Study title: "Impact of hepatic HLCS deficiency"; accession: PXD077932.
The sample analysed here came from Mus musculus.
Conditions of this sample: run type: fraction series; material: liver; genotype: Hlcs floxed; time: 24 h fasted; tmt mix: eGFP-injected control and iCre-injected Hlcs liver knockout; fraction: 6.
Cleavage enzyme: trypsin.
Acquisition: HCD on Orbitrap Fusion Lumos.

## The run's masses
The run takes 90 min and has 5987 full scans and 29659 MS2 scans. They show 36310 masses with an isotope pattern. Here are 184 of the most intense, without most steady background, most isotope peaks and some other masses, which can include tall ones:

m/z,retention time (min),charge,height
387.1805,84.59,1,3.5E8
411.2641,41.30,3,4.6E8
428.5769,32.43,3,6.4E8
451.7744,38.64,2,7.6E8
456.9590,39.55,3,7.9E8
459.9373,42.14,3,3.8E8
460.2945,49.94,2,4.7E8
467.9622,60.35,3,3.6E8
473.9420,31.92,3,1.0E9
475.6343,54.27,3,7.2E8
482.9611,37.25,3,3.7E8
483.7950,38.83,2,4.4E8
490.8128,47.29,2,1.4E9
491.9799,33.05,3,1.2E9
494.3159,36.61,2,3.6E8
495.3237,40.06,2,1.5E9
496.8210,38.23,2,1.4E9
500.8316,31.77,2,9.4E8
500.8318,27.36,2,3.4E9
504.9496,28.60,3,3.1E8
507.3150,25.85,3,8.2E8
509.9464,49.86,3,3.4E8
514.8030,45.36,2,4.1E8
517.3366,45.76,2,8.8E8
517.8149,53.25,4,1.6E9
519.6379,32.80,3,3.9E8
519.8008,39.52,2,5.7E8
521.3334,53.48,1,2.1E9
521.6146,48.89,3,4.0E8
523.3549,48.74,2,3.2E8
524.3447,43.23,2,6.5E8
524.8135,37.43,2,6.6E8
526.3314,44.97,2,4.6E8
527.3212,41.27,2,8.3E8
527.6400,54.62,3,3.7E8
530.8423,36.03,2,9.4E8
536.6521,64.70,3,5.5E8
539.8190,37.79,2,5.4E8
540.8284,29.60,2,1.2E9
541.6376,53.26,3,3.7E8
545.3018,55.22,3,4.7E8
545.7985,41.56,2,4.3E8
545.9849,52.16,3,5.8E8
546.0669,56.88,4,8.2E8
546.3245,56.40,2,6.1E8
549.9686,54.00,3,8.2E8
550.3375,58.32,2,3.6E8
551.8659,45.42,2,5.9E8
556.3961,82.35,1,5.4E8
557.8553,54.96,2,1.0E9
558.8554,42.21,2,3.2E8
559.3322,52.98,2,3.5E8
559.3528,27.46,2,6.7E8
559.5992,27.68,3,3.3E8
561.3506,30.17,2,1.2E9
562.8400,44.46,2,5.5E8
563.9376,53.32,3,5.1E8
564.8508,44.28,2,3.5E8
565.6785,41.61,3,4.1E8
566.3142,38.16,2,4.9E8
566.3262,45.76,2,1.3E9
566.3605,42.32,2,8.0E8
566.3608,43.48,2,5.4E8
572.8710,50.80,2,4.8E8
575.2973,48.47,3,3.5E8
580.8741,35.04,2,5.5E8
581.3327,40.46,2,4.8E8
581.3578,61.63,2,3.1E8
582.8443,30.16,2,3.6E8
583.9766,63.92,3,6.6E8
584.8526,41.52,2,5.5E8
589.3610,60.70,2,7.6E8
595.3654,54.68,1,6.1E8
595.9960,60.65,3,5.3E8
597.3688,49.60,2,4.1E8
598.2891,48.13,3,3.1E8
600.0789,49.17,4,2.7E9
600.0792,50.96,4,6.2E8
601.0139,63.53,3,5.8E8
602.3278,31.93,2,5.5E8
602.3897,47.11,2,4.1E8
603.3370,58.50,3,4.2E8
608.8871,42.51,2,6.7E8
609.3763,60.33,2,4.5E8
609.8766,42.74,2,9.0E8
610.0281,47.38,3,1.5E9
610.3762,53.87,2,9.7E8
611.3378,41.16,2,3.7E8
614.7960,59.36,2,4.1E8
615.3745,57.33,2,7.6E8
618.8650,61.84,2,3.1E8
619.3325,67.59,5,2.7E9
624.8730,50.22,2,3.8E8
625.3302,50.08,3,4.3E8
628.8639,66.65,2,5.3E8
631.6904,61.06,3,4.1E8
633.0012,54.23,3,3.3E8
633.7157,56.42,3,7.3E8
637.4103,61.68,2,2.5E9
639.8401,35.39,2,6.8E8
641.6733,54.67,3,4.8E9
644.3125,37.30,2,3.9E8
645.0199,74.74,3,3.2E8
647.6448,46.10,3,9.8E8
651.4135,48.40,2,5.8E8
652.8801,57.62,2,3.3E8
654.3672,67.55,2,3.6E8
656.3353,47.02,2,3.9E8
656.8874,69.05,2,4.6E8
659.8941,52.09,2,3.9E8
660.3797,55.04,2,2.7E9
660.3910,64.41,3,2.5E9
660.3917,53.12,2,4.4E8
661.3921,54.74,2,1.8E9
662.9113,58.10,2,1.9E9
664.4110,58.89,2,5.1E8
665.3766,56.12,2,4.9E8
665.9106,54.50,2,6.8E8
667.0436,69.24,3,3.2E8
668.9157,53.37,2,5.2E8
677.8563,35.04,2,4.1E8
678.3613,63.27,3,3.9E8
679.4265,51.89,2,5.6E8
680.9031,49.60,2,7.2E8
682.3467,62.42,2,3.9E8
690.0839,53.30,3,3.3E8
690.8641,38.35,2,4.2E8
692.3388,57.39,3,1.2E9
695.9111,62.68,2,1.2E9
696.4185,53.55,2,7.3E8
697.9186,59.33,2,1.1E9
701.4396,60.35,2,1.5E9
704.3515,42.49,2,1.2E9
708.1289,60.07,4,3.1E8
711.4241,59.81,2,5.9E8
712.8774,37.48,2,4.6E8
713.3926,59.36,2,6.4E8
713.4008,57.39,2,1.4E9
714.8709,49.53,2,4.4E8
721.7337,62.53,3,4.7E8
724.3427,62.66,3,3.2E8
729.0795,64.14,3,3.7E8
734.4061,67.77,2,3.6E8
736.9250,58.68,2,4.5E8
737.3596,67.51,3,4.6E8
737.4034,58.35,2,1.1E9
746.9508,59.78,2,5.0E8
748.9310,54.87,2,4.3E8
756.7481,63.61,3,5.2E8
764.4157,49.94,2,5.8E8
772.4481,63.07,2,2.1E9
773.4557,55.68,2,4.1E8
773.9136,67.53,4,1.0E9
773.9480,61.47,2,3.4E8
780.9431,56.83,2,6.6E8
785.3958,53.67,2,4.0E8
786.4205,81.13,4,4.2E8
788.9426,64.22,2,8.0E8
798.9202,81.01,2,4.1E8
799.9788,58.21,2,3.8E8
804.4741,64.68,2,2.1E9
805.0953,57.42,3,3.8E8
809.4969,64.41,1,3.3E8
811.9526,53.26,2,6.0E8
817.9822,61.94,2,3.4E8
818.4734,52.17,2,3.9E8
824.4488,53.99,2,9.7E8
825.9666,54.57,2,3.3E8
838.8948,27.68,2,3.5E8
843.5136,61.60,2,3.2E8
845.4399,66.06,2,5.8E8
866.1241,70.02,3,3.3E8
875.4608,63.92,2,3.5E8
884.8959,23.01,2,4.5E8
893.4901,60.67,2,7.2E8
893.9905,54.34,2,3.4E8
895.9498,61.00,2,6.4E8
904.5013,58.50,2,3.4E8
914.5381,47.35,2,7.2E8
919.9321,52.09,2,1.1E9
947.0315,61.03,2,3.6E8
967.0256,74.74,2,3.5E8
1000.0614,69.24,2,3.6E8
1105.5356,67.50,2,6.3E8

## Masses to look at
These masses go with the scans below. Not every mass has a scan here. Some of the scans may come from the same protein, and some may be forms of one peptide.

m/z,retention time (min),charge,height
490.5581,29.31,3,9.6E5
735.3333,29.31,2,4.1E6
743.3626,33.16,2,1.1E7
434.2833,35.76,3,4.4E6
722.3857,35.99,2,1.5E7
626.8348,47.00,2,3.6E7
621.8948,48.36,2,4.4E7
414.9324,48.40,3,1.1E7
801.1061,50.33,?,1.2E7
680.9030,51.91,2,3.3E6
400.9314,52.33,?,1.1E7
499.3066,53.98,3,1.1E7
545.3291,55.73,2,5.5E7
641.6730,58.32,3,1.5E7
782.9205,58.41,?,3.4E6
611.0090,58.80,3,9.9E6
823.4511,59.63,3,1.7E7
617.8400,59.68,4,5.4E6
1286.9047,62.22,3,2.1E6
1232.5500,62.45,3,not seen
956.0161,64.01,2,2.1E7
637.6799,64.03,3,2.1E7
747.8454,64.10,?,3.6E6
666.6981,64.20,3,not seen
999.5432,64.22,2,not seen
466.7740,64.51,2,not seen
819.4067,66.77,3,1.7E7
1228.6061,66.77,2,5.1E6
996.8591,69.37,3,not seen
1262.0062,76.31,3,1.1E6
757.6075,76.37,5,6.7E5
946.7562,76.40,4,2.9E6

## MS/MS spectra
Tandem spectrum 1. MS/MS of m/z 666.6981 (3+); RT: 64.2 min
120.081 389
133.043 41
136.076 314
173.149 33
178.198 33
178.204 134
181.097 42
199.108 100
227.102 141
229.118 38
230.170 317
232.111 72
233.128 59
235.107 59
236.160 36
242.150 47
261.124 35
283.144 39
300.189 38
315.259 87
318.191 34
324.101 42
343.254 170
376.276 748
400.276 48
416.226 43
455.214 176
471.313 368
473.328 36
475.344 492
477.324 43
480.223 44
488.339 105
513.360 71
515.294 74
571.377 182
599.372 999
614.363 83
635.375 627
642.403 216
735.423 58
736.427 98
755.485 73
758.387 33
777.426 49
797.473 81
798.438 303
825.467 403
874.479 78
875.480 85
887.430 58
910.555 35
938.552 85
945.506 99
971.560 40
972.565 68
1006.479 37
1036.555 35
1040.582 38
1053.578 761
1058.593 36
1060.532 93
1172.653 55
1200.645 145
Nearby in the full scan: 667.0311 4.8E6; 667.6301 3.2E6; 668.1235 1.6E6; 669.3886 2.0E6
Peaks accounted for:
y1 +K[TMT6plex]	376.276
y2 +V	475.344
y3 +C[Carbamidomethyl]	635.375
y3++	318.191
y4 +Y	798.438
y5 +F	945.506
y6 +D	1060.532
b1 +[TMT6plex]-I	343.254
b2 +Q	471.313
b3 +Q	599.372
b5 +PE	825.467
b6 +L	938.552
b7 +D	1053.578
b8 +F	1200.645
b7-NH3	1036.555
a1	315.259
a3	571.377
a5	797.473
a6	910.555
a8	1172.653
int PE-CO	199.108
int PE	227.102
int LD	229.118
int YC[Carbamidomethyl]	324.101
int PELD	455.214
immonium F	120.081
immonium C(cam)	133.043
immonium Y	136.076
tag ion	230.170
Candidate sequences:
1) [TMT6plex]-IQQPELDFYC[Carbamidomethyl]VK[TMT6plex] 0.99
Protein: Ubiquitin carboxyl-terminal hydrolase MINDY-1 (Mindy1, Q76LS9)
Likely also present: [TMT6plex]-IGIELTDSPYVVASM[Oxidation]R/3 at m/z 666.03, with b2 400.276, y4 480.223, b3 513.360, b4 642.403, b5 755.485, b7 971.560, b8 1058.593

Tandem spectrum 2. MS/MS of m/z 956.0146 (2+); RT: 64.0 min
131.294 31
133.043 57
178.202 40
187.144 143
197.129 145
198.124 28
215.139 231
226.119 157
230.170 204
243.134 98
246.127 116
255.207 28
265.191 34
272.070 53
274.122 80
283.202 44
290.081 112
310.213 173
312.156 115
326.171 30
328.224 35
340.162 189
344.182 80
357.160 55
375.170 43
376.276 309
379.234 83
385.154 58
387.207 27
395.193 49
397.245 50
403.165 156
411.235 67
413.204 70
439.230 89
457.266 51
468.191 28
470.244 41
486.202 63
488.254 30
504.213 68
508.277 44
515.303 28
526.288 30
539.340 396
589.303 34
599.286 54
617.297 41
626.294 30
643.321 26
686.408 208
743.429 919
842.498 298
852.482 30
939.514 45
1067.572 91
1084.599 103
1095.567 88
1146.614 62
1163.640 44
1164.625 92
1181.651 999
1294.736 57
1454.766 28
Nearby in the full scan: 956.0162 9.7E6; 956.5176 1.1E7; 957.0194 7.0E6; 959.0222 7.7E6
Peaks accounted for:
y1 +K[TMT6plex]	376.276
y2 +Y	539.340
y3 +F	686.408
y4 +G	743.429
y5 +V	842.498
y7 +QN	1084.599
y8 +P	1181.651
y9 +L	1294.736
y10 +C[Carbamidomethyl]	1454.766
b2 +IT	215.139
b3 +L	328.224
b4 +E	457.266
b5 +C[Carbamidomethyl]	617.297
y6-NH3	939.514
y7-NH3	1067.572
y8-NH3	1164.625
b2-H2O	197.129
b3-H2O	310.213
b5-H2O	599.286
a2	187.144
a5	589.303
int PQ-CO	198.124
int PQ	226.119
int LE	243.134
int C[Carbamidomethyl]L-CO	246.127
int EC[Carbamidomethyl]-H2O	272.070
int C[Carbamidomethyl]L	274.122
int EC[Carbamidomethyl]	290.081
int TLE-H2O	326.171
int PQN	340.162
int TLE	344.182
int LEC[Carbamidomethyl]-H2O	385.154
int LEC[Carbamidomethyl]	403.165
int PQNV	439.230
int TLEC[Carbamidomethyl]	504.213
int PQNVGF	643.321
immonium C(cam)	133.043
tag ion	230.170
Candidate sequences:
1) ITLEC[Carbamidomethyl]LPQNVGFYK[TMT6plex] 0.99
Protein: Glucosamine 6-phosphate N-acetyltransferase (Gnpnat1, Q9JK38)

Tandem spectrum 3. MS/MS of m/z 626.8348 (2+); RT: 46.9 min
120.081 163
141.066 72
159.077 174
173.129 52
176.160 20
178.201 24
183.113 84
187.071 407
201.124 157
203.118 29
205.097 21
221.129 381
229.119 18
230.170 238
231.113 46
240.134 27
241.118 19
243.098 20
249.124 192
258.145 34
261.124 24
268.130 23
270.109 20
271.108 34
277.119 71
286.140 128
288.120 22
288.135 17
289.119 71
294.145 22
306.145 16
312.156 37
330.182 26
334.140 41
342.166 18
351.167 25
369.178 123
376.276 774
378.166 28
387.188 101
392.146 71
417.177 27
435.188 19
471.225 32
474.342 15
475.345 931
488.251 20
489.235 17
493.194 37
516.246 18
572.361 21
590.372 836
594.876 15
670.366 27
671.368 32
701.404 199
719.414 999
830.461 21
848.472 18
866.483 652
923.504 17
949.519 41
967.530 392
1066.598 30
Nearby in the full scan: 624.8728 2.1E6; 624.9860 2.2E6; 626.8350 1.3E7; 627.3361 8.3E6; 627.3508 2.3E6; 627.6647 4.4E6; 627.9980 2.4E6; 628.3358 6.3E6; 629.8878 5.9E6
Peaks accounted for:
y1 +K[TMT6plex]	376.276
y2 +V	475.345
y3 +D	590.372
y4 +E	719.414
y5 +F	866.483
y6 +T	967.530
y7 +V	1066.598
b2 +GE	187.071
b3 +V	286.140
b4 +T	387.188
y3-H2O	572.361
y4-H2O	701.404
y5-H2O	848.472
y6-H2O	949.519
b3-H2O	268.130
b4-H2O	369.178
b5-H2O	516.246
a2	159.077
a3	258.145
int VT-CO	173.129
int VT-H2O	183.113
int VT	201.124
int TF-CO	221.129
int EV	229.119
int TF-H2O	231.113
int TF	249.124
int FE	277.119
int TFE	378.166
int FED	392.146
int TFED	493.194
immonium F	120.081
tag ion	230.170
Candidate sequences:
1) GEVTFEDVK[TMT6plex] 0.99
Protein: Electrogenic aspartate/glutamate antiporter SLC25A13, mitochondrial (Slc25a13, Q9QXX4)

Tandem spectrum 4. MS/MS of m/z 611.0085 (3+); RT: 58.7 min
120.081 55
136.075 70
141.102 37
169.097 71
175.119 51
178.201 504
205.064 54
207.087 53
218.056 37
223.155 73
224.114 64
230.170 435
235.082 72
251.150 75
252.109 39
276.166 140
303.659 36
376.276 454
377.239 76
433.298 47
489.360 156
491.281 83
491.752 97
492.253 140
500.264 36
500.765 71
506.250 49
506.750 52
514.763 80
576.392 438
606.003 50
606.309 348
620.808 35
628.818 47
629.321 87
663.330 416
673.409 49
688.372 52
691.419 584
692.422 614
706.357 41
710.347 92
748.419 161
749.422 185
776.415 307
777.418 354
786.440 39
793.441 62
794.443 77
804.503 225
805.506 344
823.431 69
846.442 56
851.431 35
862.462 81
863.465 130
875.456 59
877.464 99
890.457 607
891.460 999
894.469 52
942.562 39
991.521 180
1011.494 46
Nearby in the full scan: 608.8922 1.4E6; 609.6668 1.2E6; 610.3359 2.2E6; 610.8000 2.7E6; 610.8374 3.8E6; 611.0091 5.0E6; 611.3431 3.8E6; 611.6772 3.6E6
Peaks accounted for:
y1 +K[TMT6plex]	376.276
y2 +L	489.360
y3 +S	576.392
y4 +D	691.419
y5 +L	804.503
b1 +[TMT6plex]-F	377.239
b2 +N	491.281
b3 +D	606.309
b4 +G	663.330
b5 +L	776.415
b6 +N	890.457
y4-H2O	673.409
a5	748.419
a6	862.462
immonium F	120.081
tag ion	230.170
Candidate sequences:
1) [TMT6plex]-FNDGLNHLDSLK[TMT6plex] 0.99
Protein: Hemoglobin subunit beta-1 (Hbb-b1, P02088) (or a close relative)

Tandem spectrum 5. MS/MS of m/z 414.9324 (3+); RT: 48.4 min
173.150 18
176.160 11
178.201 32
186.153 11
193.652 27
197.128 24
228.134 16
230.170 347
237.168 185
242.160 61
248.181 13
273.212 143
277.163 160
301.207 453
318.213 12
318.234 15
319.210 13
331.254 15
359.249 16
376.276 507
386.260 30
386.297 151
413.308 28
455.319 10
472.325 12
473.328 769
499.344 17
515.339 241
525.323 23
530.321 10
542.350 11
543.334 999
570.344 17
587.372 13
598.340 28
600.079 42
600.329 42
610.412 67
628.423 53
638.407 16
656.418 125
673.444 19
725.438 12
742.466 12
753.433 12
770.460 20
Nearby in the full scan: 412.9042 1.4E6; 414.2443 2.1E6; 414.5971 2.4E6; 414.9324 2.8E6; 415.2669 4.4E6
Peaks accounted for:
y1 +K[TMT6plex]	376.276
y2 +P	473.328
y2++	237.168
y3 +N	587.372
b1 +[TMT6plex]-A	301.207
b3 +IE	543.334
b4 +L	656.418
b5 +N	770.460
y1-NH3	359.249
y2-H2O	455.319
y3-NH3	570.344
b3-H2O	525.323
b4-H2O	638.407
b5-NH3	753.433
a1	273.212
a2	386.297
a3	515.339
a4	628.423
a5	742.466
int LN	228.134
tag ion	230.170
Candidate sequences:
1) [TMT6plex]-AIELNPK[TMT6plex] 0.90
Protein: Regulator of microtubule dynamics protein 1 (Rmdn1, Q9DCV4) (or a close relative)

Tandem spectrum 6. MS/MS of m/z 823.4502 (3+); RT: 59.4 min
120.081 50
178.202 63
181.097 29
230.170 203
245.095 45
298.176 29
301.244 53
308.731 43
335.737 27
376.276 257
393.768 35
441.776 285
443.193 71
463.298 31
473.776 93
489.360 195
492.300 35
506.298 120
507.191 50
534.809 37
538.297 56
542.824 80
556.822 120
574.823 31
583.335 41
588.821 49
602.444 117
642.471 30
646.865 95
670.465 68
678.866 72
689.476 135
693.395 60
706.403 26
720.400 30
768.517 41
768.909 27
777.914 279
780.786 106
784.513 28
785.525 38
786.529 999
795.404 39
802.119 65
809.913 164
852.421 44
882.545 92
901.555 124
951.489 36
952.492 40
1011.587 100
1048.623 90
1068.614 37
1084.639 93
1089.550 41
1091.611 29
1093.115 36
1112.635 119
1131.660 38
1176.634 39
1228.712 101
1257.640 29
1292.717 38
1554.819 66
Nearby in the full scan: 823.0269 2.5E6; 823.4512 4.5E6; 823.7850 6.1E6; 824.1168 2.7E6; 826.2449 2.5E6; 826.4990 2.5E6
Peaks accounted for:
y1 +K[TMT6plex]	376.276
y2 +L	489.360
y3 +L	602.444
y4 +S	689.476
y5 +P	786.529
y5++	393.768
y6 +D	901.555
y7 +F	1048.623
y9 +PM[Oxidation]	1292.717
y9++	646.865
b4++	473.776
b5++ +E	538.297
b6 +T	1176.634
b6++	588.821
y5-H2O	768.517
y8-CH4SO	1131.660
y9-CH4SO	1228.712
b2-CH4SO	670.465
b4-CH4SO	882.545
b5-CH4SO	1011.587
b6-CH4SO	1112.635
precursor-CH4SO+++	802.119
int PM[Oxidation]	245.095
int PSL	298.176
int PM[Oxidation]FD	507.191
immonium F	120.081
tag ion	230.170
Candidate sequences:
1) [TMT6plex]-M[Oxidation]K[TMT6plex]PDETPM[Oxidation]FDPSLLK[TMT6plex] 0.99
Protein: Glucosamine 6-phosphate N-acetyltransferase (Gnpnat1, Q9JK38)

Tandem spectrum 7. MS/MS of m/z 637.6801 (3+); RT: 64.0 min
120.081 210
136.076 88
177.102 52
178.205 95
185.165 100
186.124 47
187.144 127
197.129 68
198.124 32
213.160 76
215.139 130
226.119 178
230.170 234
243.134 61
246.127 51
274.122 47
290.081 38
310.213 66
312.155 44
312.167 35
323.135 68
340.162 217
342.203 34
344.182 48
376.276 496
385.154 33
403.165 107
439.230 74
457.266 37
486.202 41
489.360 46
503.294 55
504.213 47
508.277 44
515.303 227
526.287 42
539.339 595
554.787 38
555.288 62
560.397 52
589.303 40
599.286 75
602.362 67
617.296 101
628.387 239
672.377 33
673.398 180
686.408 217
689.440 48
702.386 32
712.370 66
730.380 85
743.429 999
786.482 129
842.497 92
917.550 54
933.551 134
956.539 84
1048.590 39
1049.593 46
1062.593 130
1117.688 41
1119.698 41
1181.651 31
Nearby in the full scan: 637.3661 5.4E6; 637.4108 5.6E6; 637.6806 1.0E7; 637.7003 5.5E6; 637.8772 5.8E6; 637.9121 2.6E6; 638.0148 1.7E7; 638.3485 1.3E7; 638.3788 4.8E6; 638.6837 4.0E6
Same neutral mass as scan 2, in a different charge state and at about the same time. The peaks in common include that scan's b4, b5, y1, y2, y3, y4, y5 and y8.
Peaks accounted for:
y1 +K[TMT6plex]	376.276
y2 +Y	539.339
y3 +F	686.408
y4 +G	743.429
y5 +V	842.497
y6 +N	956.539
y8 +PQ	1181.651
b2 +IT	215.139
b4 +LE	457.266
b5 +C[Carbamidomethyl]	617.296
b6 +L	730.380
b2-H2O	197.129
b3-H2O	310.213
b5-H2O	599.286
b6-H2O	712.370
a2	187.144
a5	589.303
a6	702.386
int PQ-CO	198.124
int PQ	226.119
int LE	243.134
int C[Carbamidomethyl]L-CO	246.127
int C[Carbamidomethyl]L	274.122
int EC[Carbamidomethyl]	290.081
int PQN	340.162
int TLE	344.182
int LEC[Carbamidomethyl]-H2O	385.154
int LEC[Carbamidomethyl]	403.165
int PQNV	439.230
int TLEC[Carbamidomethyl]	504.213
immonium F	120.081
immonium Y	136.076
tag ion	230.170
Candidate sequences:
1) ITLEC[Carbamidomethyl]LPQNVGFYK[TMT6plex] 0.99
Protein: Glucosamine 6-phosphate N-acetyltransferase (Gnpnat1, Q9JK38)

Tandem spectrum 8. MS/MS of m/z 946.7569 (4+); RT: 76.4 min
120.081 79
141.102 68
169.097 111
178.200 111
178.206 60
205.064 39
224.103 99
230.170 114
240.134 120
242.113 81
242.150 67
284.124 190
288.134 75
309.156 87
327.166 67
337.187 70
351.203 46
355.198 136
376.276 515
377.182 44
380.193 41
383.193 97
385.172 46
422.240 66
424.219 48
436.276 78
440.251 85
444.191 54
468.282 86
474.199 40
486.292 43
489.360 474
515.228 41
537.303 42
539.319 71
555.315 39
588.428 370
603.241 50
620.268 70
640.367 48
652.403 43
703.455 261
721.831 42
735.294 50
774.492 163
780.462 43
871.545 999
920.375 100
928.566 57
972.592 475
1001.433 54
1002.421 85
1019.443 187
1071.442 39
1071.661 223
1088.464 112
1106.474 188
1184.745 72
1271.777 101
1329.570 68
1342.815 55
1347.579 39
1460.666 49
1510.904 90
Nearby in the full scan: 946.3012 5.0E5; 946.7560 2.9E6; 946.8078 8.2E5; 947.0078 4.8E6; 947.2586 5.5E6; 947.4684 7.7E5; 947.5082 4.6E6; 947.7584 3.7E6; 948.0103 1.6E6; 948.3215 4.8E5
Peaks accounted for:
y1 +K[TMT6plex]	376.276
y2 +I	489.360
y3 +V	588.428
y4 +D	703.455
y5 +A	774.492
y6 +P	871.545
y6++	436.276
y7 +T	972.592
y8 +V	1071.661
y9 +L	1184.745
y10 +S	1271.777
y11 +A	1342.815
y13 +PA	1510.904
b4	377.182
b6 +NE	620.268
b7 +D	735.294
b9 +GQ	920.375
b10 +V	1019.443
b11 +S	1106.474
b14 +PGS	1347.579
b15 +L	1460.666
b3-H2O	288.134
b5-NH3	474.199
b6-NH3	603.241
b10-H2O	1001.433
b10-NH3	1002.421
b11-H2O	1088.464
b14-H2O	1329.570
int PA-CO	141.102
int PA	169.097
int GM[Oxidation]	205.064
int SPG-H2O	224.103
int PAA	240.134
int SPG	242.113
int LAG	242.150
int PAD	284.124
int PAAS	327.166
int PGSL	355.198
int PADV	383.193
int TPAD	385.172
int PAASL	440.251
int PGSLL	468.282
int PAASLV	539.319
immonium F	120.081
tag ion	230.170
Candidate sequences:
1) ASFANEDGQVSPGSLLLAGAIAGM[Oxidation]PAASLVTPADVIK[TMT6plex] 0.98
Protein: Electrogenic aspartate/glutamate antiporter SLC25A13, mitochondrial (Slc25a13, Q9QXX4)

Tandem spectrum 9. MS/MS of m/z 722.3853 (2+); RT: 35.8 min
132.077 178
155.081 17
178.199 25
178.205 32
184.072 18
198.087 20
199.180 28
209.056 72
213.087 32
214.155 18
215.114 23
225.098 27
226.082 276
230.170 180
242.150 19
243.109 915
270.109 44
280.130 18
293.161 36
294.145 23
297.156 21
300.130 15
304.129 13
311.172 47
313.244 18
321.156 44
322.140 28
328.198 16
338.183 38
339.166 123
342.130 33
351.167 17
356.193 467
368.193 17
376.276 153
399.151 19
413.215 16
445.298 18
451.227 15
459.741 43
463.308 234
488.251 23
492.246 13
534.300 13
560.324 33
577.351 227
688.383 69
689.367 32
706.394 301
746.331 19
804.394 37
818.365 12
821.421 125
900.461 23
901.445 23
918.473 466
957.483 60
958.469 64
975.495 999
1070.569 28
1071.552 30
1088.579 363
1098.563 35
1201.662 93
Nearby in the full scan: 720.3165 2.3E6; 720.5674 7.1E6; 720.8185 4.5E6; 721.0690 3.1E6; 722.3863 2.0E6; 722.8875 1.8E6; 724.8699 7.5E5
Peaks accounted for:
y1 +K[TMT6plex]	376.276
y2 +S	463.308
y3 +N	577.351
y4 +E	706.394
y5 +D	821.421
y6 +P	918.473
y6++	459.741
y7 +G	975.495
y7++	488.251
y8 +L	1088.579
y9 +L	1201.662
b2 +NQ	243.109
b3 +L	356.193
y2-H2O	445.298
y3-NH3	560.324
y4-H2O	688.383
y4-NH3	689.367
y5-NH3	804.394
y6-H2O	900.461
y6-NH3	901.445
y6-NH3++	451.227
y7-H2O	957.483
y7-NH3	958.469
y8-H2O	1070.569
y8-NH3	1071.552
b2-H2O	225.098
b2-NH3	226.082
b3-H2O	338.183
b3-NH3	339.166
a2	215.114
a3	328.198
int GP	155.081
int PD	213.087
int QL-CO	214.155
int QL	242.150
int GPD	270.109
int PDE	342.130
int GPDE	399.151
tag ion	230.170
Candidate sequences:
1) NQLLGPDENSK[TMT6plex] 0.99
Protein: Tyrosine-protein phosphatase non-receptor type 6 (Ptpn6, P29351)

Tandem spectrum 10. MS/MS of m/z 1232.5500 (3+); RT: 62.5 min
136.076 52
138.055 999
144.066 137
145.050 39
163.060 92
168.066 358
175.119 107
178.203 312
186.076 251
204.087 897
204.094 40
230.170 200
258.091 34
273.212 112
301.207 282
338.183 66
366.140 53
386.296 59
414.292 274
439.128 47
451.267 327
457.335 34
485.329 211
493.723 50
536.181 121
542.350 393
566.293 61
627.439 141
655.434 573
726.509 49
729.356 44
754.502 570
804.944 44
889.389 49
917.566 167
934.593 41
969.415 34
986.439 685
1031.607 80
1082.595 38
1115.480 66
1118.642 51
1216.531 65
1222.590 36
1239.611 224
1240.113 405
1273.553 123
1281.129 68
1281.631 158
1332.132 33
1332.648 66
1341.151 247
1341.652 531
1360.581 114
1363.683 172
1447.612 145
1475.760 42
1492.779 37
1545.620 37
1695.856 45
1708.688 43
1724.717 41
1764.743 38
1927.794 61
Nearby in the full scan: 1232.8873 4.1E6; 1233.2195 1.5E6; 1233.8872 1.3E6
Peaks accounted for:
y1 +R	175.119
y2 +Y	338.183
y3 +I	451.267
y4 +D	566.293
y5 +Y	729.356
y6 +C[Carbamidomethyl]	889.389
y7 +P	986.439
y7++	493.723
y8 +E	1115.480
y9 +T	1216.531
y10 +G	1273.553
y11 +S	1360.581
y12 +S	1447.612
y14 +YN	1724.717
b1 +[TMT6plex]-A	301.207
b2 +L	414.292
b3 +A	485.329
b4 +G	542.350
b5 +L	655.434
b6 +V	754.502
b7 +Y	917.566
b8 +N	1031.607
b9 +S	1118.642
b13	1492.779
y7-NH3	969.415
b13-NH3	1475.760
a1	273.212
a2	386.296
a3	457.335
a5	627.439
a6	726.509
HexNAc fragment	138.055
HexNAc fragment	144.066
HexNAc-2H2O	168.066
HexNAc-H2O	186.076
HexNAc	204.087
HexHexNAc	366.140
Y0++	1239.611
Y1++	1341.151
int PC[Carbamidomethyl]	258.091
int C[Carbamidomethyl]YD	439.128
int PC[Carbamidomethyl]YD	536.181
immonium Y	136.076
tag ion	230.170
Y0++ isotope	1240.113
Y1++ isotope	1341.652
Candidate sequences:
1) [TMT6plex]-ALAGLVYN[Glycan:HexNAc2Hex5]SSGTEPC[Carbamidomethyl]YDIYR at M+1 0.90
Protein: Dipeptidyl peptidase 2 (Dpp7, Q9ET22)

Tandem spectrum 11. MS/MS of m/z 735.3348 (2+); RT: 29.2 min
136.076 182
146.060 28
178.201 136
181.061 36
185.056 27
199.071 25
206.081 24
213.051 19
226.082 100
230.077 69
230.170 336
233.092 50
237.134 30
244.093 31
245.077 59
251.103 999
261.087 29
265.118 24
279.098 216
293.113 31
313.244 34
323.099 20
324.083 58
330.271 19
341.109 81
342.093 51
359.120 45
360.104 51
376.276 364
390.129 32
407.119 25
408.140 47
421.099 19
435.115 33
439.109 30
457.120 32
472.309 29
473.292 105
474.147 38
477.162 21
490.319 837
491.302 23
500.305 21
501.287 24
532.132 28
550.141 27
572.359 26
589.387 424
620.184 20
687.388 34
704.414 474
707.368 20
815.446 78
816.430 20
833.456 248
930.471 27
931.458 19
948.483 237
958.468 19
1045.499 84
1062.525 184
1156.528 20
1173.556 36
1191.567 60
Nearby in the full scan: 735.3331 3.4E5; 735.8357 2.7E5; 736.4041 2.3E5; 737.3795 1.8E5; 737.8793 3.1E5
Peaks accounted for:
y1 +K[TMT6plex]	376.276
y2 +N	490.319
y3 +V	589.387
y4 +D	704.414
y5 +E	833.456
y6 +D	948.483
y7 +N	1062.525
y8 +E	1191.567
b2 +DY	279.098
b3 +E	408.140
y2-H2O	472.309
y2-NH3	473.292
y3-NH3	572.359
y4-NH3	687.388
y5-H2O	815.446
y5-NH3	816.430
y6-H2O	930.471
y6-NH3	931.458
y7-NH3	1045.499
y8-H2O	1173.556
b2-H2O	261.087
b3-H2O	390.129
b5-NH3	620.184
a2	251.103
int EN-H2O	226.082
int ND	230.077
int EN	244.093
int DE	245.077
int YE-CO	265.118
int YE	293.113
int END-H2O	341.109
int DED-H2O	342.093
int END	359.120
int DED	360.104
int NDED	474.147
immonium Y	136.076
tag ion	230.170
Candidate sequences:
1) DYENDEDVNK[TMT6plex] 0.99
Protein: Trafficking protein particle complex subunit 3 (Trappc3, O55013)

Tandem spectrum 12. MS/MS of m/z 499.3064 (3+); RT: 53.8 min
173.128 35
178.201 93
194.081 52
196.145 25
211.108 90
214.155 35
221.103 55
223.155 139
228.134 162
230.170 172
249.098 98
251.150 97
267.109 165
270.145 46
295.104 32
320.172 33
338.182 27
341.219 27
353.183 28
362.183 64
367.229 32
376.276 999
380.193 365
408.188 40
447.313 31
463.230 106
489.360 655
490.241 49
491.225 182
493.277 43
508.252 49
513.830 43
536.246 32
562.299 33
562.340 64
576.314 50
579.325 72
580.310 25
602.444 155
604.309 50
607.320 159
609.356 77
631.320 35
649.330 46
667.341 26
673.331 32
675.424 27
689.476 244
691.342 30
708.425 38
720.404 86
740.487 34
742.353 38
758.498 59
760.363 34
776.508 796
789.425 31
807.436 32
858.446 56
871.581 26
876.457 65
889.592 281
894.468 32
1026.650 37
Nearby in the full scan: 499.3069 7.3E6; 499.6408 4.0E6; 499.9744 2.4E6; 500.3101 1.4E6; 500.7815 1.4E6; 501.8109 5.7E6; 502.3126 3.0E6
Peaks accounted for:
y1 +K[TMT6plex]	376.276
y2 +I	489.360
y3 +L	602.444
y4 +S	689.476
y5 +S	776.508
y6 +I	889.592
y7 +H	1026.650
y7++	513.830
b2 +VQ	228.134
b3 +I	341.219
b5 +EH	607.320
b6 +I	720.404
b7 +S	807.436
b8 +S	894.468
y5-H2O	758.498
y6-H2O	871.581
b2-NH3	211.108
b7-H2O	789.425
b8-H2O	876.457
a5	579.325
int HI-CO	223.155
int EH-H2O	249.098
int HI	251.150
int EH	267.109
int HIS-H2O	320.172
int HIS	338.182
int IEH-H2O	362.183
int IEH	380.193
int IEHI	493.277
int QIEH	508.252
tag ion	230.170
Candidate sequences:
1) VQIEHISSLIK[TMT6plex] 0.99
Protein: 26S proteasome non-ATPase regulatory subunit 11 (Psmd11, Q8BG32)

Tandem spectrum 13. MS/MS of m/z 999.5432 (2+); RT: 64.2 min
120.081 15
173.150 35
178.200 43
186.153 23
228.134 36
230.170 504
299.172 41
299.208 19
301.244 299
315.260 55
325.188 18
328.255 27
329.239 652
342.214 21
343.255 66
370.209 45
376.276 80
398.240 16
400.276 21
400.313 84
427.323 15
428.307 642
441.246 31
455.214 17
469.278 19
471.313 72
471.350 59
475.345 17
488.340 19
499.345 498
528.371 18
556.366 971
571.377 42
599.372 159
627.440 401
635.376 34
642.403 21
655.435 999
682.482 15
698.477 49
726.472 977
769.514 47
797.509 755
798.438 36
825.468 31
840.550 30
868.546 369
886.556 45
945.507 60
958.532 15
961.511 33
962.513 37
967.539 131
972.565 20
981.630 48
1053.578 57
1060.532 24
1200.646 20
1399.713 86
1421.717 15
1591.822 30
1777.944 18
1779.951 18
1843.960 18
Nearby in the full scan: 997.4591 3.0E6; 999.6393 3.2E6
Same neutral mass as scan 1, at another charge and at about the same time. Recurring here: scan 1's b7, b8, y1, y2, y3, y4, y5 and y6.
Peaks accounted for:
y1 +K[TMT6plex]	376.276
y2 +V	475.345
y3 +C[Carbamidomethyl]	635.376
y4 +Y	798.438
y5 +F	945.507
y6 +D	1060.532
y9 +PEL	1399.713
b1 +[TMT6plex]-I	343.255
b2 +Q	471.313
b3 +Q	599.372
b5 +PE	825.468
b7 +LD	1053.578
b8 +F	1200.646
a1	315.260
a3	571.377
immonium F	120.081
tag ion	230.170
Candidate sequences:
1) [TMT6plex]-IQQPELDFYC[Carbamidomethyl]VK[TMT6plex] 0.90
Protein: Ubiquitin carboxyl-terminal hydrolase MINDY-1 (Mindy1, Q76LS9)

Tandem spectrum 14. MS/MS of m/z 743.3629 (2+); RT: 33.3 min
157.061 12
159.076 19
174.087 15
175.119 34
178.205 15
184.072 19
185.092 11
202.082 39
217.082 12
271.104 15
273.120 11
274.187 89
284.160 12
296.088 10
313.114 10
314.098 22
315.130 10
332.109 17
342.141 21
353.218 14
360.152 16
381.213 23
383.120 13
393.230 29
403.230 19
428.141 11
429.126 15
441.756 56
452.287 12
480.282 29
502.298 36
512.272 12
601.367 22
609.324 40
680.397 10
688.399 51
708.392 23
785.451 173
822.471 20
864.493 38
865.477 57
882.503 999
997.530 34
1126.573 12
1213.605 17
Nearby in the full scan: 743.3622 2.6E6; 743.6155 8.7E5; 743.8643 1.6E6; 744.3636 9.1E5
Peaks accounted for:
y1 +R	175.119
y2 +V	274.187
y3 +E	403.230
y4 +V	502.298
y5 +V	601.367
y6 +S	688.399
y7 +P	785.451
y7++	393.230
y8 +P	882.503
y8++	441.756
y9 +D	997.530
y10 +E	1126.573
y11 +S	1213.605
b2 +AS	159.076
b3 +N	273.120
b4 +S	360.152
y8-H2O	864.493
y8-NH3	865.477
b4-H2O	342.141
int SN-CO	174.087
int SN-H2O	184.072
int PS	185.092
int SN	202.082
int SE	217.082
int PSV	284.160
int SED-H2O	314.098
int SED	332.109
int PPSV	381.213
int PPSVV	480.282
int PSVVE	512.272
int PPSVVE	609.324
Candidate sequences:
1) ASNSEDPPSVVEVR 0.99
Protein: Dipeptidyl peptidase 2 (Dpp7, Q9ET22)

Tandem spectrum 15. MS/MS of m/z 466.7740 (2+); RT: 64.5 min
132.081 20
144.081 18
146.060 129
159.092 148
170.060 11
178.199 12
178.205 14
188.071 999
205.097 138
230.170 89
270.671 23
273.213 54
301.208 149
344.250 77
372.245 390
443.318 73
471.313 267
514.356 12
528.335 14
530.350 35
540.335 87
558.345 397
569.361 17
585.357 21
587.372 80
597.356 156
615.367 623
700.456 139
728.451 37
Peaks accounted for:
y1 +W	205.097
b1 +[TMT6plex]-A	301.208
b2 +A	372.245
b3 +V	471.313
b4 +S	558.345
b5 +G	615.367
b6 +L	728.451
b4-H2O	540.335
b5-H2O	597.356
a1	273.213
a2	344.250
a3	443.318
a4	530.350
a5	587.372
a6	700.456
immonium W	159.092
tag ion	230.170
Candidate sequences:
1) [TMT6plex]-AAVSGLW 0.99
Protein: a variant or close relative of Hemoglobin subunit beta-1 (Hbb-b1, P02088)

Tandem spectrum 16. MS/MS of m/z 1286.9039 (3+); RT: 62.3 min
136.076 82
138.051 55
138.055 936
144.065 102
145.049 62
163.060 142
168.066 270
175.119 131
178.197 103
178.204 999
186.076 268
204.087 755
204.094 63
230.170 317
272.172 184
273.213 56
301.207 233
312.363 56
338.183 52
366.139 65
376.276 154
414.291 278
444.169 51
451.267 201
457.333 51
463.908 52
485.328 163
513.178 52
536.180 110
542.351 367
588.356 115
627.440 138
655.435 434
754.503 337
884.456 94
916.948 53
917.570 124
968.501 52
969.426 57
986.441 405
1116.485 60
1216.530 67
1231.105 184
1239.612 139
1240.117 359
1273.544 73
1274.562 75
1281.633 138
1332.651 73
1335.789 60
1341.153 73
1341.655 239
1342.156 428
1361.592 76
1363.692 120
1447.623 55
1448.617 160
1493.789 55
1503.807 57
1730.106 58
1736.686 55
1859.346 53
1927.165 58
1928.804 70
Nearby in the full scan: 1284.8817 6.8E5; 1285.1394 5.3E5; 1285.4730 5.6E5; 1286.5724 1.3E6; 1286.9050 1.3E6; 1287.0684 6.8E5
Peaks accounted for:
y1 +R	175.119
y2 +Y	338.183
y3 +I	451.267
y7	986.441
y9 +TE	1216.530
y10 +G	1273.544
y12 +SS	1447.623
b1 +[TMT6plex]-A	301.207
b2 +L	414.291
b3 +A	485.328
b4 +G	542.351
b5 +L	655.435
b6 +V	754.503
b7 +Y	917.570
a1	273.213
a3	457.333
a5	627.440
HexNAc fragment	138.055
HexNAc fragment	144.065
HexNAc-2H2O	168.066
HexNAc-H2O	186.076
HexNAc	204.087
HexHexNAc	366.139
Y0++	1239.612
Y1++	1341.153
int PC[Carbamidomethyl]YD	536.180
immonium Y	136.076
tag ion	230.170
Y0++ isotope	1240.117
Y1++ isotope	1341.655
Y1++ 2nd isotope	1342.156
y12 isotope	1448.617
Candidate sequences:
1) [TMT6plex]-ALAGLVYN[Glycan:HexNAc2Hex6]SSGTEPC[Carbamidomethyl]YDIYR at M+2 0.90
Protein: Dipeptidyl peptidase 2 (Dpp7, Q9ET22)

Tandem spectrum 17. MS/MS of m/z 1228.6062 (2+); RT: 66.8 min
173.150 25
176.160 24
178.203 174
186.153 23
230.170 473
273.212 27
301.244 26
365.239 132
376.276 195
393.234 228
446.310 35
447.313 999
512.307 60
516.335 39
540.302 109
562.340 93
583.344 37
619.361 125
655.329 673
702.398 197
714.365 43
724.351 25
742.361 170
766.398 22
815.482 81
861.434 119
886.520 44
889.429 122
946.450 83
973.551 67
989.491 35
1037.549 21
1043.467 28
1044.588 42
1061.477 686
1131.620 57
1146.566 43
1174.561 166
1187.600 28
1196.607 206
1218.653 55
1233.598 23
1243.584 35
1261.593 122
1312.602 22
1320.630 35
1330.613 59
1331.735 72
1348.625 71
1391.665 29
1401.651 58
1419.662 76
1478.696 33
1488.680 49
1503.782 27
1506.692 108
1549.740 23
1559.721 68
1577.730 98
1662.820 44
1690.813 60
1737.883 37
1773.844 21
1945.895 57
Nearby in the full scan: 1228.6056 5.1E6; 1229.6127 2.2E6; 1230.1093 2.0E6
Peaks accounted for:
y1 +K[TMT6plex]	376.276
y2 +A	447.313
y3 +N[Deamidated]	562.340
y4 +G	619.361
y5 +M[Oxidation]	766.398
y8 +SAI	1037.549
b1 +[TMT6plex]-Y	393.234
b2 +F	540.302
b3 +D	655.329
b4 +S	742.361
b5 +F	889.429
b6 +G	946.450
b7 +D	1061.477
b8 +L	1174.561
b9 +S	1261.593
b10 +S	1348.625
b11 +A	1419.662
b12 +S	1506.692
b13 +A	1577.730
b14 +I	1690.813
y5-CH4SO	702.398
y6-CH4SO	815.482
y7-CH4SO	886.520
y8-CH4SO	973.551
y9-CH4SO	1044.588
y10-CH4SO	1131.620
y11-CH4SO	1218.653
y12-CH4SO	1331.735
y14-CH4SO	1503.782
y16-CH4SO	1737.883
b4-H2O	724.351
b7-H2O	1043.467
b9-H2O	1243.584
b10-H2O	1330.613
b11-H2O	1401.651
b12-H2O	1488.680
b13-H2O	1559.721
b15-CH4SO	1773.844
b17-CH4SO	1945.895
a1	365.239
a2	512.307
a4	714.365
a5	861.434
a8	1146.566
a9	1233.598
a10	1320.630
a11	1391.665
a12	1478.696
a13	1549.740
a14	1662.820
precursor-CH4SO++	1196.607
tag ion	230.170
Candidate sequences:
1) [TMT6plex]-YFDSFGDLSSASAIM[Oxidation]GN[Deamidated]AK[TMT6plex] 0.99
Protein: Hemoglobin subunit beta-1 (Hbb-b1, P02088) (or a close relative)

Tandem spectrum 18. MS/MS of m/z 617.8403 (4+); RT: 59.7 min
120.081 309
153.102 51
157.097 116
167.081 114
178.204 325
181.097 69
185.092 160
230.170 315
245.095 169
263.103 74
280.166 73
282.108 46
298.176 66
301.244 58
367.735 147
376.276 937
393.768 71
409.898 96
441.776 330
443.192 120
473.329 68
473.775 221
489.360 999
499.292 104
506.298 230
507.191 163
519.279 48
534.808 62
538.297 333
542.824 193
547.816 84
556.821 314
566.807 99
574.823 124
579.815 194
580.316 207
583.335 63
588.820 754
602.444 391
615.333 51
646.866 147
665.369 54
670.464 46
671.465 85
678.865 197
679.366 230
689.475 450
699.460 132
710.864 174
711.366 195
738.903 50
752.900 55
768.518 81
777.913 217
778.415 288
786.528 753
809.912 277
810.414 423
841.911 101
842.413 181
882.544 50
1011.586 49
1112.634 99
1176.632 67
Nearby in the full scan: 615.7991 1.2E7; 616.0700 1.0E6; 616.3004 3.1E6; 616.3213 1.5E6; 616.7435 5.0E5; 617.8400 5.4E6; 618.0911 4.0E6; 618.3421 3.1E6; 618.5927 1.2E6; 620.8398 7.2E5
Same neutral mass as scan 6, at another charge and at about the same time. Shared peaks include that scan's b6++, y1, y2, y3, y4, y5, y5++ and y9++.
Peaks accounted for:
y1 +K[TMT6plex]	376.276
y2 +L	489.360
y3 +L	602.444
y4 +S	689.475
y5 +P	786.528
y5++	393.768
y9++	646.866
b2++ +[TMT6plex]-M[Oxidation]K[TMT6plex]	367.735
b4++ +PD	473.775
b5++ +E	538.297
b6 +T	1176.632
b6++	588.820
b8++ +PM[Oxidation]	710.864
b10++ +FD	841.911
y4-H2O	671.465
y5-H2O	768.518
y11-H2O++	752.900
y12-H2O++	810.414
b2-CH4SO	670.464
b4-CH4SO	882.544
b5-CH4SO	1011.586
b6-CH4SO	1112.634
b6-H2O++	579.815
int PS-CO	157.097
int PS-H2O	167.081
int PS	185.092
int PM[Oxidation]	245.095
int FD	263.103
int PSL-H2O	280.166
int PSL	298.176
int PM[Oxidation]FD	507.191
immonium F	120.081
tag ion	230.170
b6-H2O++ isotope	580.316
b8++ isotope	711.366
b10++ isotope	842.413
Candidate sequences:
1) [TMT6plex]-M[Oxidation]K[TMT6plex]PDETPM[Oxidation]FDPSLLK[TMT6plex] 0.99
Protein: Glucosamine 6-phosphate N-acetyltransferase (Gnpnat1, Q9JK38)

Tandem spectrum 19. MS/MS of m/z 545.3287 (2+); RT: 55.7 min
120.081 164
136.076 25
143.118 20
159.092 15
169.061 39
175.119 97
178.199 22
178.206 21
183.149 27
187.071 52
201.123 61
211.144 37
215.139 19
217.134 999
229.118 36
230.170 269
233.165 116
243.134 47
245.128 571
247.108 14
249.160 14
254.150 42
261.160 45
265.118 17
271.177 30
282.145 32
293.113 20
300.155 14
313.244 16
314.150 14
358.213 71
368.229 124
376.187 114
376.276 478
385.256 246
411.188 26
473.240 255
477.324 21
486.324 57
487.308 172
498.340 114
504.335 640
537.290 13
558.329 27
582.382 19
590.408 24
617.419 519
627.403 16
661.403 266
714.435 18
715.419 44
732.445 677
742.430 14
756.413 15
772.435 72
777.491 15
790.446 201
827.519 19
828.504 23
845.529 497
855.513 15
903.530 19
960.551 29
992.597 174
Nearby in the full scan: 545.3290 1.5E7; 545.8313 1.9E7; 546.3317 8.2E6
Peaks accounted for:
y1 +K[TMT6plex]	376.276
y2 +Q	504.335
y3 +I	617.419
y4 +D	732.445
y5 +L	845.529
y6 +F	992.597
b2 +PF	245.128
b3 +L	358.213
b4 +D	473.240
y2-H2O	486.324
y2-NH3	487.308
y4-H2O	714.435
y4-NH3	715.419
y5-H2O	827.519
y5-NH3	828.504
a2	217.134
int LD-CO	201.123
int LD	229.118
int FL-CO	233.165
int FL	261.160
int FLD	376.187
immonium F	120.081
tag ion	230.170
Candidate sequences:
1) PFLDIQK[TMT6plex] 0.99
Protein: NADH dehydrogenase [ubiquinone] iron-sulfur protein 5 (Ndufs5, Q99LY9)

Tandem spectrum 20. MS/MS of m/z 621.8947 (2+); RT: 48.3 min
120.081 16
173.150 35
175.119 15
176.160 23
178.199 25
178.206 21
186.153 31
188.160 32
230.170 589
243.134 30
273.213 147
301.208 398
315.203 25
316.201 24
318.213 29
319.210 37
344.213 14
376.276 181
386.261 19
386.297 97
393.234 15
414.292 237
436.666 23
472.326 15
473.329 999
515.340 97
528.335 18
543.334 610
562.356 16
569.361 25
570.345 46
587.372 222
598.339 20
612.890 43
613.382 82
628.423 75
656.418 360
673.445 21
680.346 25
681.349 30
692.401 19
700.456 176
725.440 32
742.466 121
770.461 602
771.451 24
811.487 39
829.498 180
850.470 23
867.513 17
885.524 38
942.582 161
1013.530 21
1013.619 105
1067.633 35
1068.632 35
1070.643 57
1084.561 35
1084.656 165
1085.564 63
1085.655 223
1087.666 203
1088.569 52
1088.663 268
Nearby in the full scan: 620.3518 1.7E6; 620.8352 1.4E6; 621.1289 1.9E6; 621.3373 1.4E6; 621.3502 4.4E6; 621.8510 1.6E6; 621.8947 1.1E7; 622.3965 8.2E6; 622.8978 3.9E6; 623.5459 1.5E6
The same neutral mass as scan 5, in a different charge state and at about the same time. Shared peaks include scan 5's b1, b3, b4, b5, y1, y2 and y3.
Peaks accounted for:
y1 +K[TMT6plex]	376.276
y2 +P	473.329
y3 +N	587.372
y4 +L	700.456
y5 +E	829.498
y6 +I	942.582
b1 +[TMT6plex]-A	301.208
b2 +I	414.292
b3 +E	543.334
b4 +L	656.418
b5 +N	770.461
b6 +P	867.513
y3-H2O	569.361
y3-NH3	570.345
y5-H2O	811.487
a1	273.213
a2	386.297
a3	515.340
a4	628.423
a5	742.466
precursor-H2O++	612.890
precursor-NH3++	613.382
int IE	243.134
tag ion	230.170
Candidate sequences:
1) [TMT6plex]-AIELNPK[TMT6plex] 0.95
Protein: Regulator of microtubule dynamics protein 1 (Rmdn1, Q9DCV4) (or a close relative)

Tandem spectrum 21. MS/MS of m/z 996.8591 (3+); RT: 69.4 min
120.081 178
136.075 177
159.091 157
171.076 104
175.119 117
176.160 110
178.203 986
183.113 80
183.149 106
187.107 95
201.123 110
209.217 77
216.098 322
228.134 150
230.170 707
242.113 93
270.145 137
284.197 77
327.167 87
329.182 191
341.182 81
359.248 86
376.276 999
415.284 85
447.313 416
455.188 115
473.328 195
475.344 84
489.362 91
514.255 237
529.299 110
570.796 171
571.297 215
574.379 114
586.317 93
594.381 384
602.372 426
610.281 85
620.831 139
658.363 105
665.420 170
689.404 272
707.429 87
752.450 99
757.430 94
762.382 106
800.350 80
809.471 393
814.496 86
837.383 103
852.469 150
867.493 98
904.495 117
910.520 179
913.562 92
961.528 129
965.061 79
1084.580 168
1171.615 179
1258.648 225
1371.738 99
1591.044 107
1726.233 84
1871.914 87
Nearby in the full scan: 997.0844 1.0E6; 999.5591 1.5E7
Peaks accounted for:
y1 +K[TMT6plex]	376.276
y2 +A	447.313
y3 +F	594.381
y4 +A	665.420
y5 +S	752.450
y6 +G	809.471
y7 +T	910.520
y9 +SS	1084.580
y10 +S	1171.615
y11 +S	1258.648
y12 +L	1371.738
b2 +TN	216.098
b3 +L	329.182
b5 +LS	529.299
b6 +G	586.317
y1-NH3	359.248
b9-H2O	867.493
immonium F	120.081
tag ion	230.170
Candidate sequences:
1) TNLLSGVTVSALSADTSLSSSSTGSAFAK[TMT6plex] 0.99
Protein: Mitochondrial antiviral-signaling protein (Mavs, Q8VCF0)

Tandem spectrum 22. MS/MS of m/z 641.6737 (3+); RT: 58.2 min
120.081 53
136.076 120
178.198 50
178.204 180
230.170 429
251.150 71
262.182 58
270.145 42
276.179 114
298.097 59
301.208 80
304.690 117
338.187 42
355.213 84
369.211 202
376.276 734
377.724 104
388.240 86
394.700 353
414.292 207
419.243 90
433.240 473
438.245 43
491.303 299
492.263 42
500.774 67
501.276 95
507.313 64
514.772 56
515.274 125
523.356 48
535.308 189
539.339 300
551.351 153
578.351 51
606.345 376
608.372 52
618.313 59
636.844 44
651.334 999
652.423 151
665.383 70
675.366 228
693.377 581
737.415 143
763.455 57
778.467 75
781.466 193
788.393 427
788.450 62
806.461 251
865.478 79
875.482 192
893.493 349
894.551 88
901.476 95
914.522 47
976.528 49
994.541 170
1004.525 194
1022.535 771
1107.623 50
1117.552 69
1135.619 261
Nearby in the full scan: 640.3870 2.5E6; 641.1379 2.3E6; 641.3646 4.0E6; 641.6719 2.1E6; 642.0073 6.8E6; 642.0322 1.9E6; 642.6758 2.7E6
Peaks accounted for:
y1 +K[TMT6plex]	376.276
y2 +D	491.303
y3 +C[Carbamidomethyl]	651.334
y4 +H	788.393
y4++	394.700
y5 +L	901.476
y7 +SE	1117.552
b2 +[TMT6plex]-GT	388.240
b3 +F	535.308
b4 +A	606.345
b5 +S	693.377
b6 +L	806.461
b7 +S	893.493
b8 +E	1022.535
b9 +L	1135.619
b10++ +H	636.844
b5-H2O	675.366
b6-H2O	788.450
b7-H2O	875.482
b8-H2O	1004.525
a3	507.313
a4	578.351
a5	665.383
a6	778.467
a8	994.541
a9	1107.623
int LH	251.150
int HC[Carbamidomethyl]	298.097
immonium F	120.081
tag ion	230.170
Candidate sequences:
1) [TMT6plex]-GTFASLSELHC[Carbamidomethyl]DK[TMT6plex] 0.99
Protein: Hemoglobin subunit beta-1 (Hbb-b1, P02088) (or a close relative)

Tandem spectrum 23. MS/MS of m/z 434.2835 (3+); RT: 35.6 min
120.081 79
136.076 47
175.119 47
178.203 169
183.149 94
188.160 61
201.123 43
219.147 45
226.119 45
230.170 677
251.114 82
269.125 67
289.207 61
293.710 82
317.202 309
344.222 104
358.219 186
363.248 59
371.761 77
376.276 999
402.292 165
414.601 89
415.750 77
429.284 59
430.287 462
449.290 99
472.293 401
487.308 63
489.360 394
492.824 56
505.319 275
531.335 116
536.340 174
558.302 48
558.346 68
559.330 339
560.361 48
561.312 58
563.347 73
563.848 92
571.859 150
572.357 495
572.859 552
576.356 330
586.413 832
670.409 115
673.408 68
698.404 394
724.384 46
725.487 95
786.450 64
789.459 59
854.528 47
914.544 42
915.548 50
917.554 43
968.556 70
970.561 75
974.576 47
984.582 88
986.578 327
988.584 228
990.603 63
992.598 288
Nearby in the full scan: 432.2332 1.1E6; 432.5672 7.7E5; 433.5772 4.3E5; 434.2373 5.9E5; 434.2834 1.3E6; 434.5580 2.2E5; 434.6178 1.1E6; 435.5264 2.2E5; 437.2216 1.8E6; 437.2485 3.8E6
Peaks accounted for:
y1 +K[TMT6plex]	376.276
y2 +L	489.360
y3 +P	586.413
y3++	293.710
y4++ +R	371.761
y6++ +IE	492.824
b1 +[TMT6plex]-S	317.202
b2 +I	430.287
b3 +E	559.330
b4++ +R	358.219
y4-NH3	725.487
y4-NH3++	363.248
y5-NH3	854.528
b4-NH3	698.404
a1	289.207
a2	402.292
a3	531.335
tag ion	230.170
Candidate sequences:
1) [TMT6plex]-SIERPLK[TMT6plex] 0.99
Protein: Very-long-chain (3R)-3-hydroxyacyl-CoA dehydratase 2 (Hacd2, Q9D3B1) (or a close relative)

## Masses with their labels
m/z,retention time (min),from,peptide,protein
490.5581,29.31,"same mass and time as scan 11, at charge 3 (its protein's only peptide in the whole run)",DYENDEDVNK[TMT6plex],Trappc3 (rests on one peptide)
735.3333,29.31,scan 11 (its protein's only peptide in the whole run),DYENDEDVNK[TMT6plex],Trappc3 (rests on one peptide)
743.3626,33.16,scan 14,ASNSEDPPSVVEVR,Dpp7
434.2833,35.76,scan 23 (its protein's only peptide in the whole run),[TMT6plex]-SIERPLK[TMT6plex],Hacd2 (or a close relative) (rests on one peptide)
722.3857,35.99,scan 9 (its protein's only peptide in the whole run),NQLLGPDENSK[TMT6plex],Ptpn6 (rests on one peptide)
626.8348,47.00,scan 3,GEVTFEDVK[TMT6plex],Slc25a13
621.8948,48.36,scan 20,[TMT6plex]-AIELNPK[TMT6plex],Rmdn1 (or a close relative)
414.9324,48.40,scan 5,[TMT6plex]-AIELNPK[TMT6plex],Rmdn1 (or a close relative)
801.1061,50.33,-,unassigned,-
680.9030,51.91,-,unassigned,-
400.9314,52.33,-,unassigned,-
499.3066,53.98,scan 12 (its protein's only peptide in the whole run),VQIEHISSLIK[TMT6plex],Psmd11 (rests on one peptide)
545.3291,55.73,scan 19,PFLDIQK[TMT6plex],Ndufs5
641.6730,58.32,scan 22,[TMT6plex]-GTFASLSELHC[Carbamidomethyl]DK[TMT6plex],Hbb-b1 (or a close relative)
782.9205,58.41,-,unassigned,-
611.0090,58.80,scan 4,[TMT6plex]-FNDGLNHLDSLK[TMT6plex],Hbb-b1 (or a close relative)
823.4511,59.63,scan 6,[TMT6plex]-M[Oxidation]K[TMT6plex]PDETPM[Oxidation]FDPSLLK[TMT6plex],Gnpnat1
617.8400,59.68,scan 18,[TMT6plex]-M[Oxidation]K[TMT6plex]PDETPM[Oxidation]FDPSLLK[TMT6plex],Gnpnat1
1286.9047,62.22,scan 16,[TMT6plex]-ALAGLVYN[Glycan:HexNAc2Hex6]SSGTEPC[Carbamidomethyl]YDIYR at M+2,Dpp7
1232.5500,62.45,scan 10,[TMT6plex]-ALAGLVYN[Glycan:HexNAc2Hex5]SSGTEPC[Carbamidomethyl]YDIYR at M+1,Dpp7
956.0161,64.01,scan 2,ITLEC[Carbamidomethyl]LPQNVGFYK[TMT6plex],Gnpnat1
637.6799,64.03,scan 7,ITLEC[Carbamidomethyl]LPQNVGFYK[TMT6plex],Gnpnat1
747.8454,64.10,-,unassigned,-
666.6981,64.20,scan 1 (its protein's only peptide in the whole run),[TMT6plex]-IQQPELDFYC[Carbamidomethyl]VK[TMT6plex],Mindy1 (rests on one peptide)
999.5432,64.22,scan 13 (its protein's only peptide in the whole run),[TMT6plex]-IQQPELDFYC[Carbamidomethyl]VK[TMT6plex],Mindy1 (rests on one peptide)
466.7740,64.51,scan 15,[TMT6plex]-AAVSGLW,a variant or close relative of Hbb-b1
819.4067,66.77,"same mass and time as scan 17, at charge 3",[TMT6plex]-YFDSFGDLSSASAIM[Oxidation]GN[Deamidated]AK[TMT6plex],Hbb-b1 (or a close relative)
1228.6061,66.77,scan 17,[TMT6plex]-YFDSFGDLSSASAIM[Oxidation]GN[Deamidated]AK[TMT6plex],Hbb-b1 (or a close relative)
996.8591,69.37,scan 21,TNLLSGVTVSALSADTSLSSSSTGSAFAK[TMT6plex],Mavs
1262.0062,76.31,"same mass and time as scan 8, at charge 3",ASFANEDGQVSPGSLLLAGAIAGM[Oxidation]PAASLVTPADVIK[TMT6plex],Slc25a13
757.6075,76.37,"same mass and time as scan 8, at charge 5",ASFANEDGQVSPGSLLLAGAIAGM[Oxidation]PAASLVTPADVIK[TMT6plex],Slc25a13
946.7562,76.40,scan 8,ASFANEDGQVSPGSLLLAGAIAGM[Oxidation]PAASLVTPADVIK[TMT6plex],Slc25a13

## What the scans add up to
- Scans 2, 6, 7 and 18: 2 peptides of Glucosamine 6-phosphate N-acetyltransferase (Gnpnat1, Q9JK38). These scans cover residues 1-15 and 153-166 of its 184 residues.
- Scans 3 and 8: 2 peptides of Electrogenic aspartate/glutamate antiporter SLC25A13, mitochondrial (Slc25a13, Q9QXX4). These scans cover residues 105-113 and 510-546 of its 676 residues.
- Scans 4, 15, 17 and 22: 4 peptides of Hemoglobin subunit beta-1 (Hbb-b1, P02088) or of its close relatives.
- Scans 10, 14 and 16: 2 peptides of Dipeptidyl peptidase 2 (Dpp7, Q9ET22). These scans cover residues 318-337 and 459-472 of its 506 residues.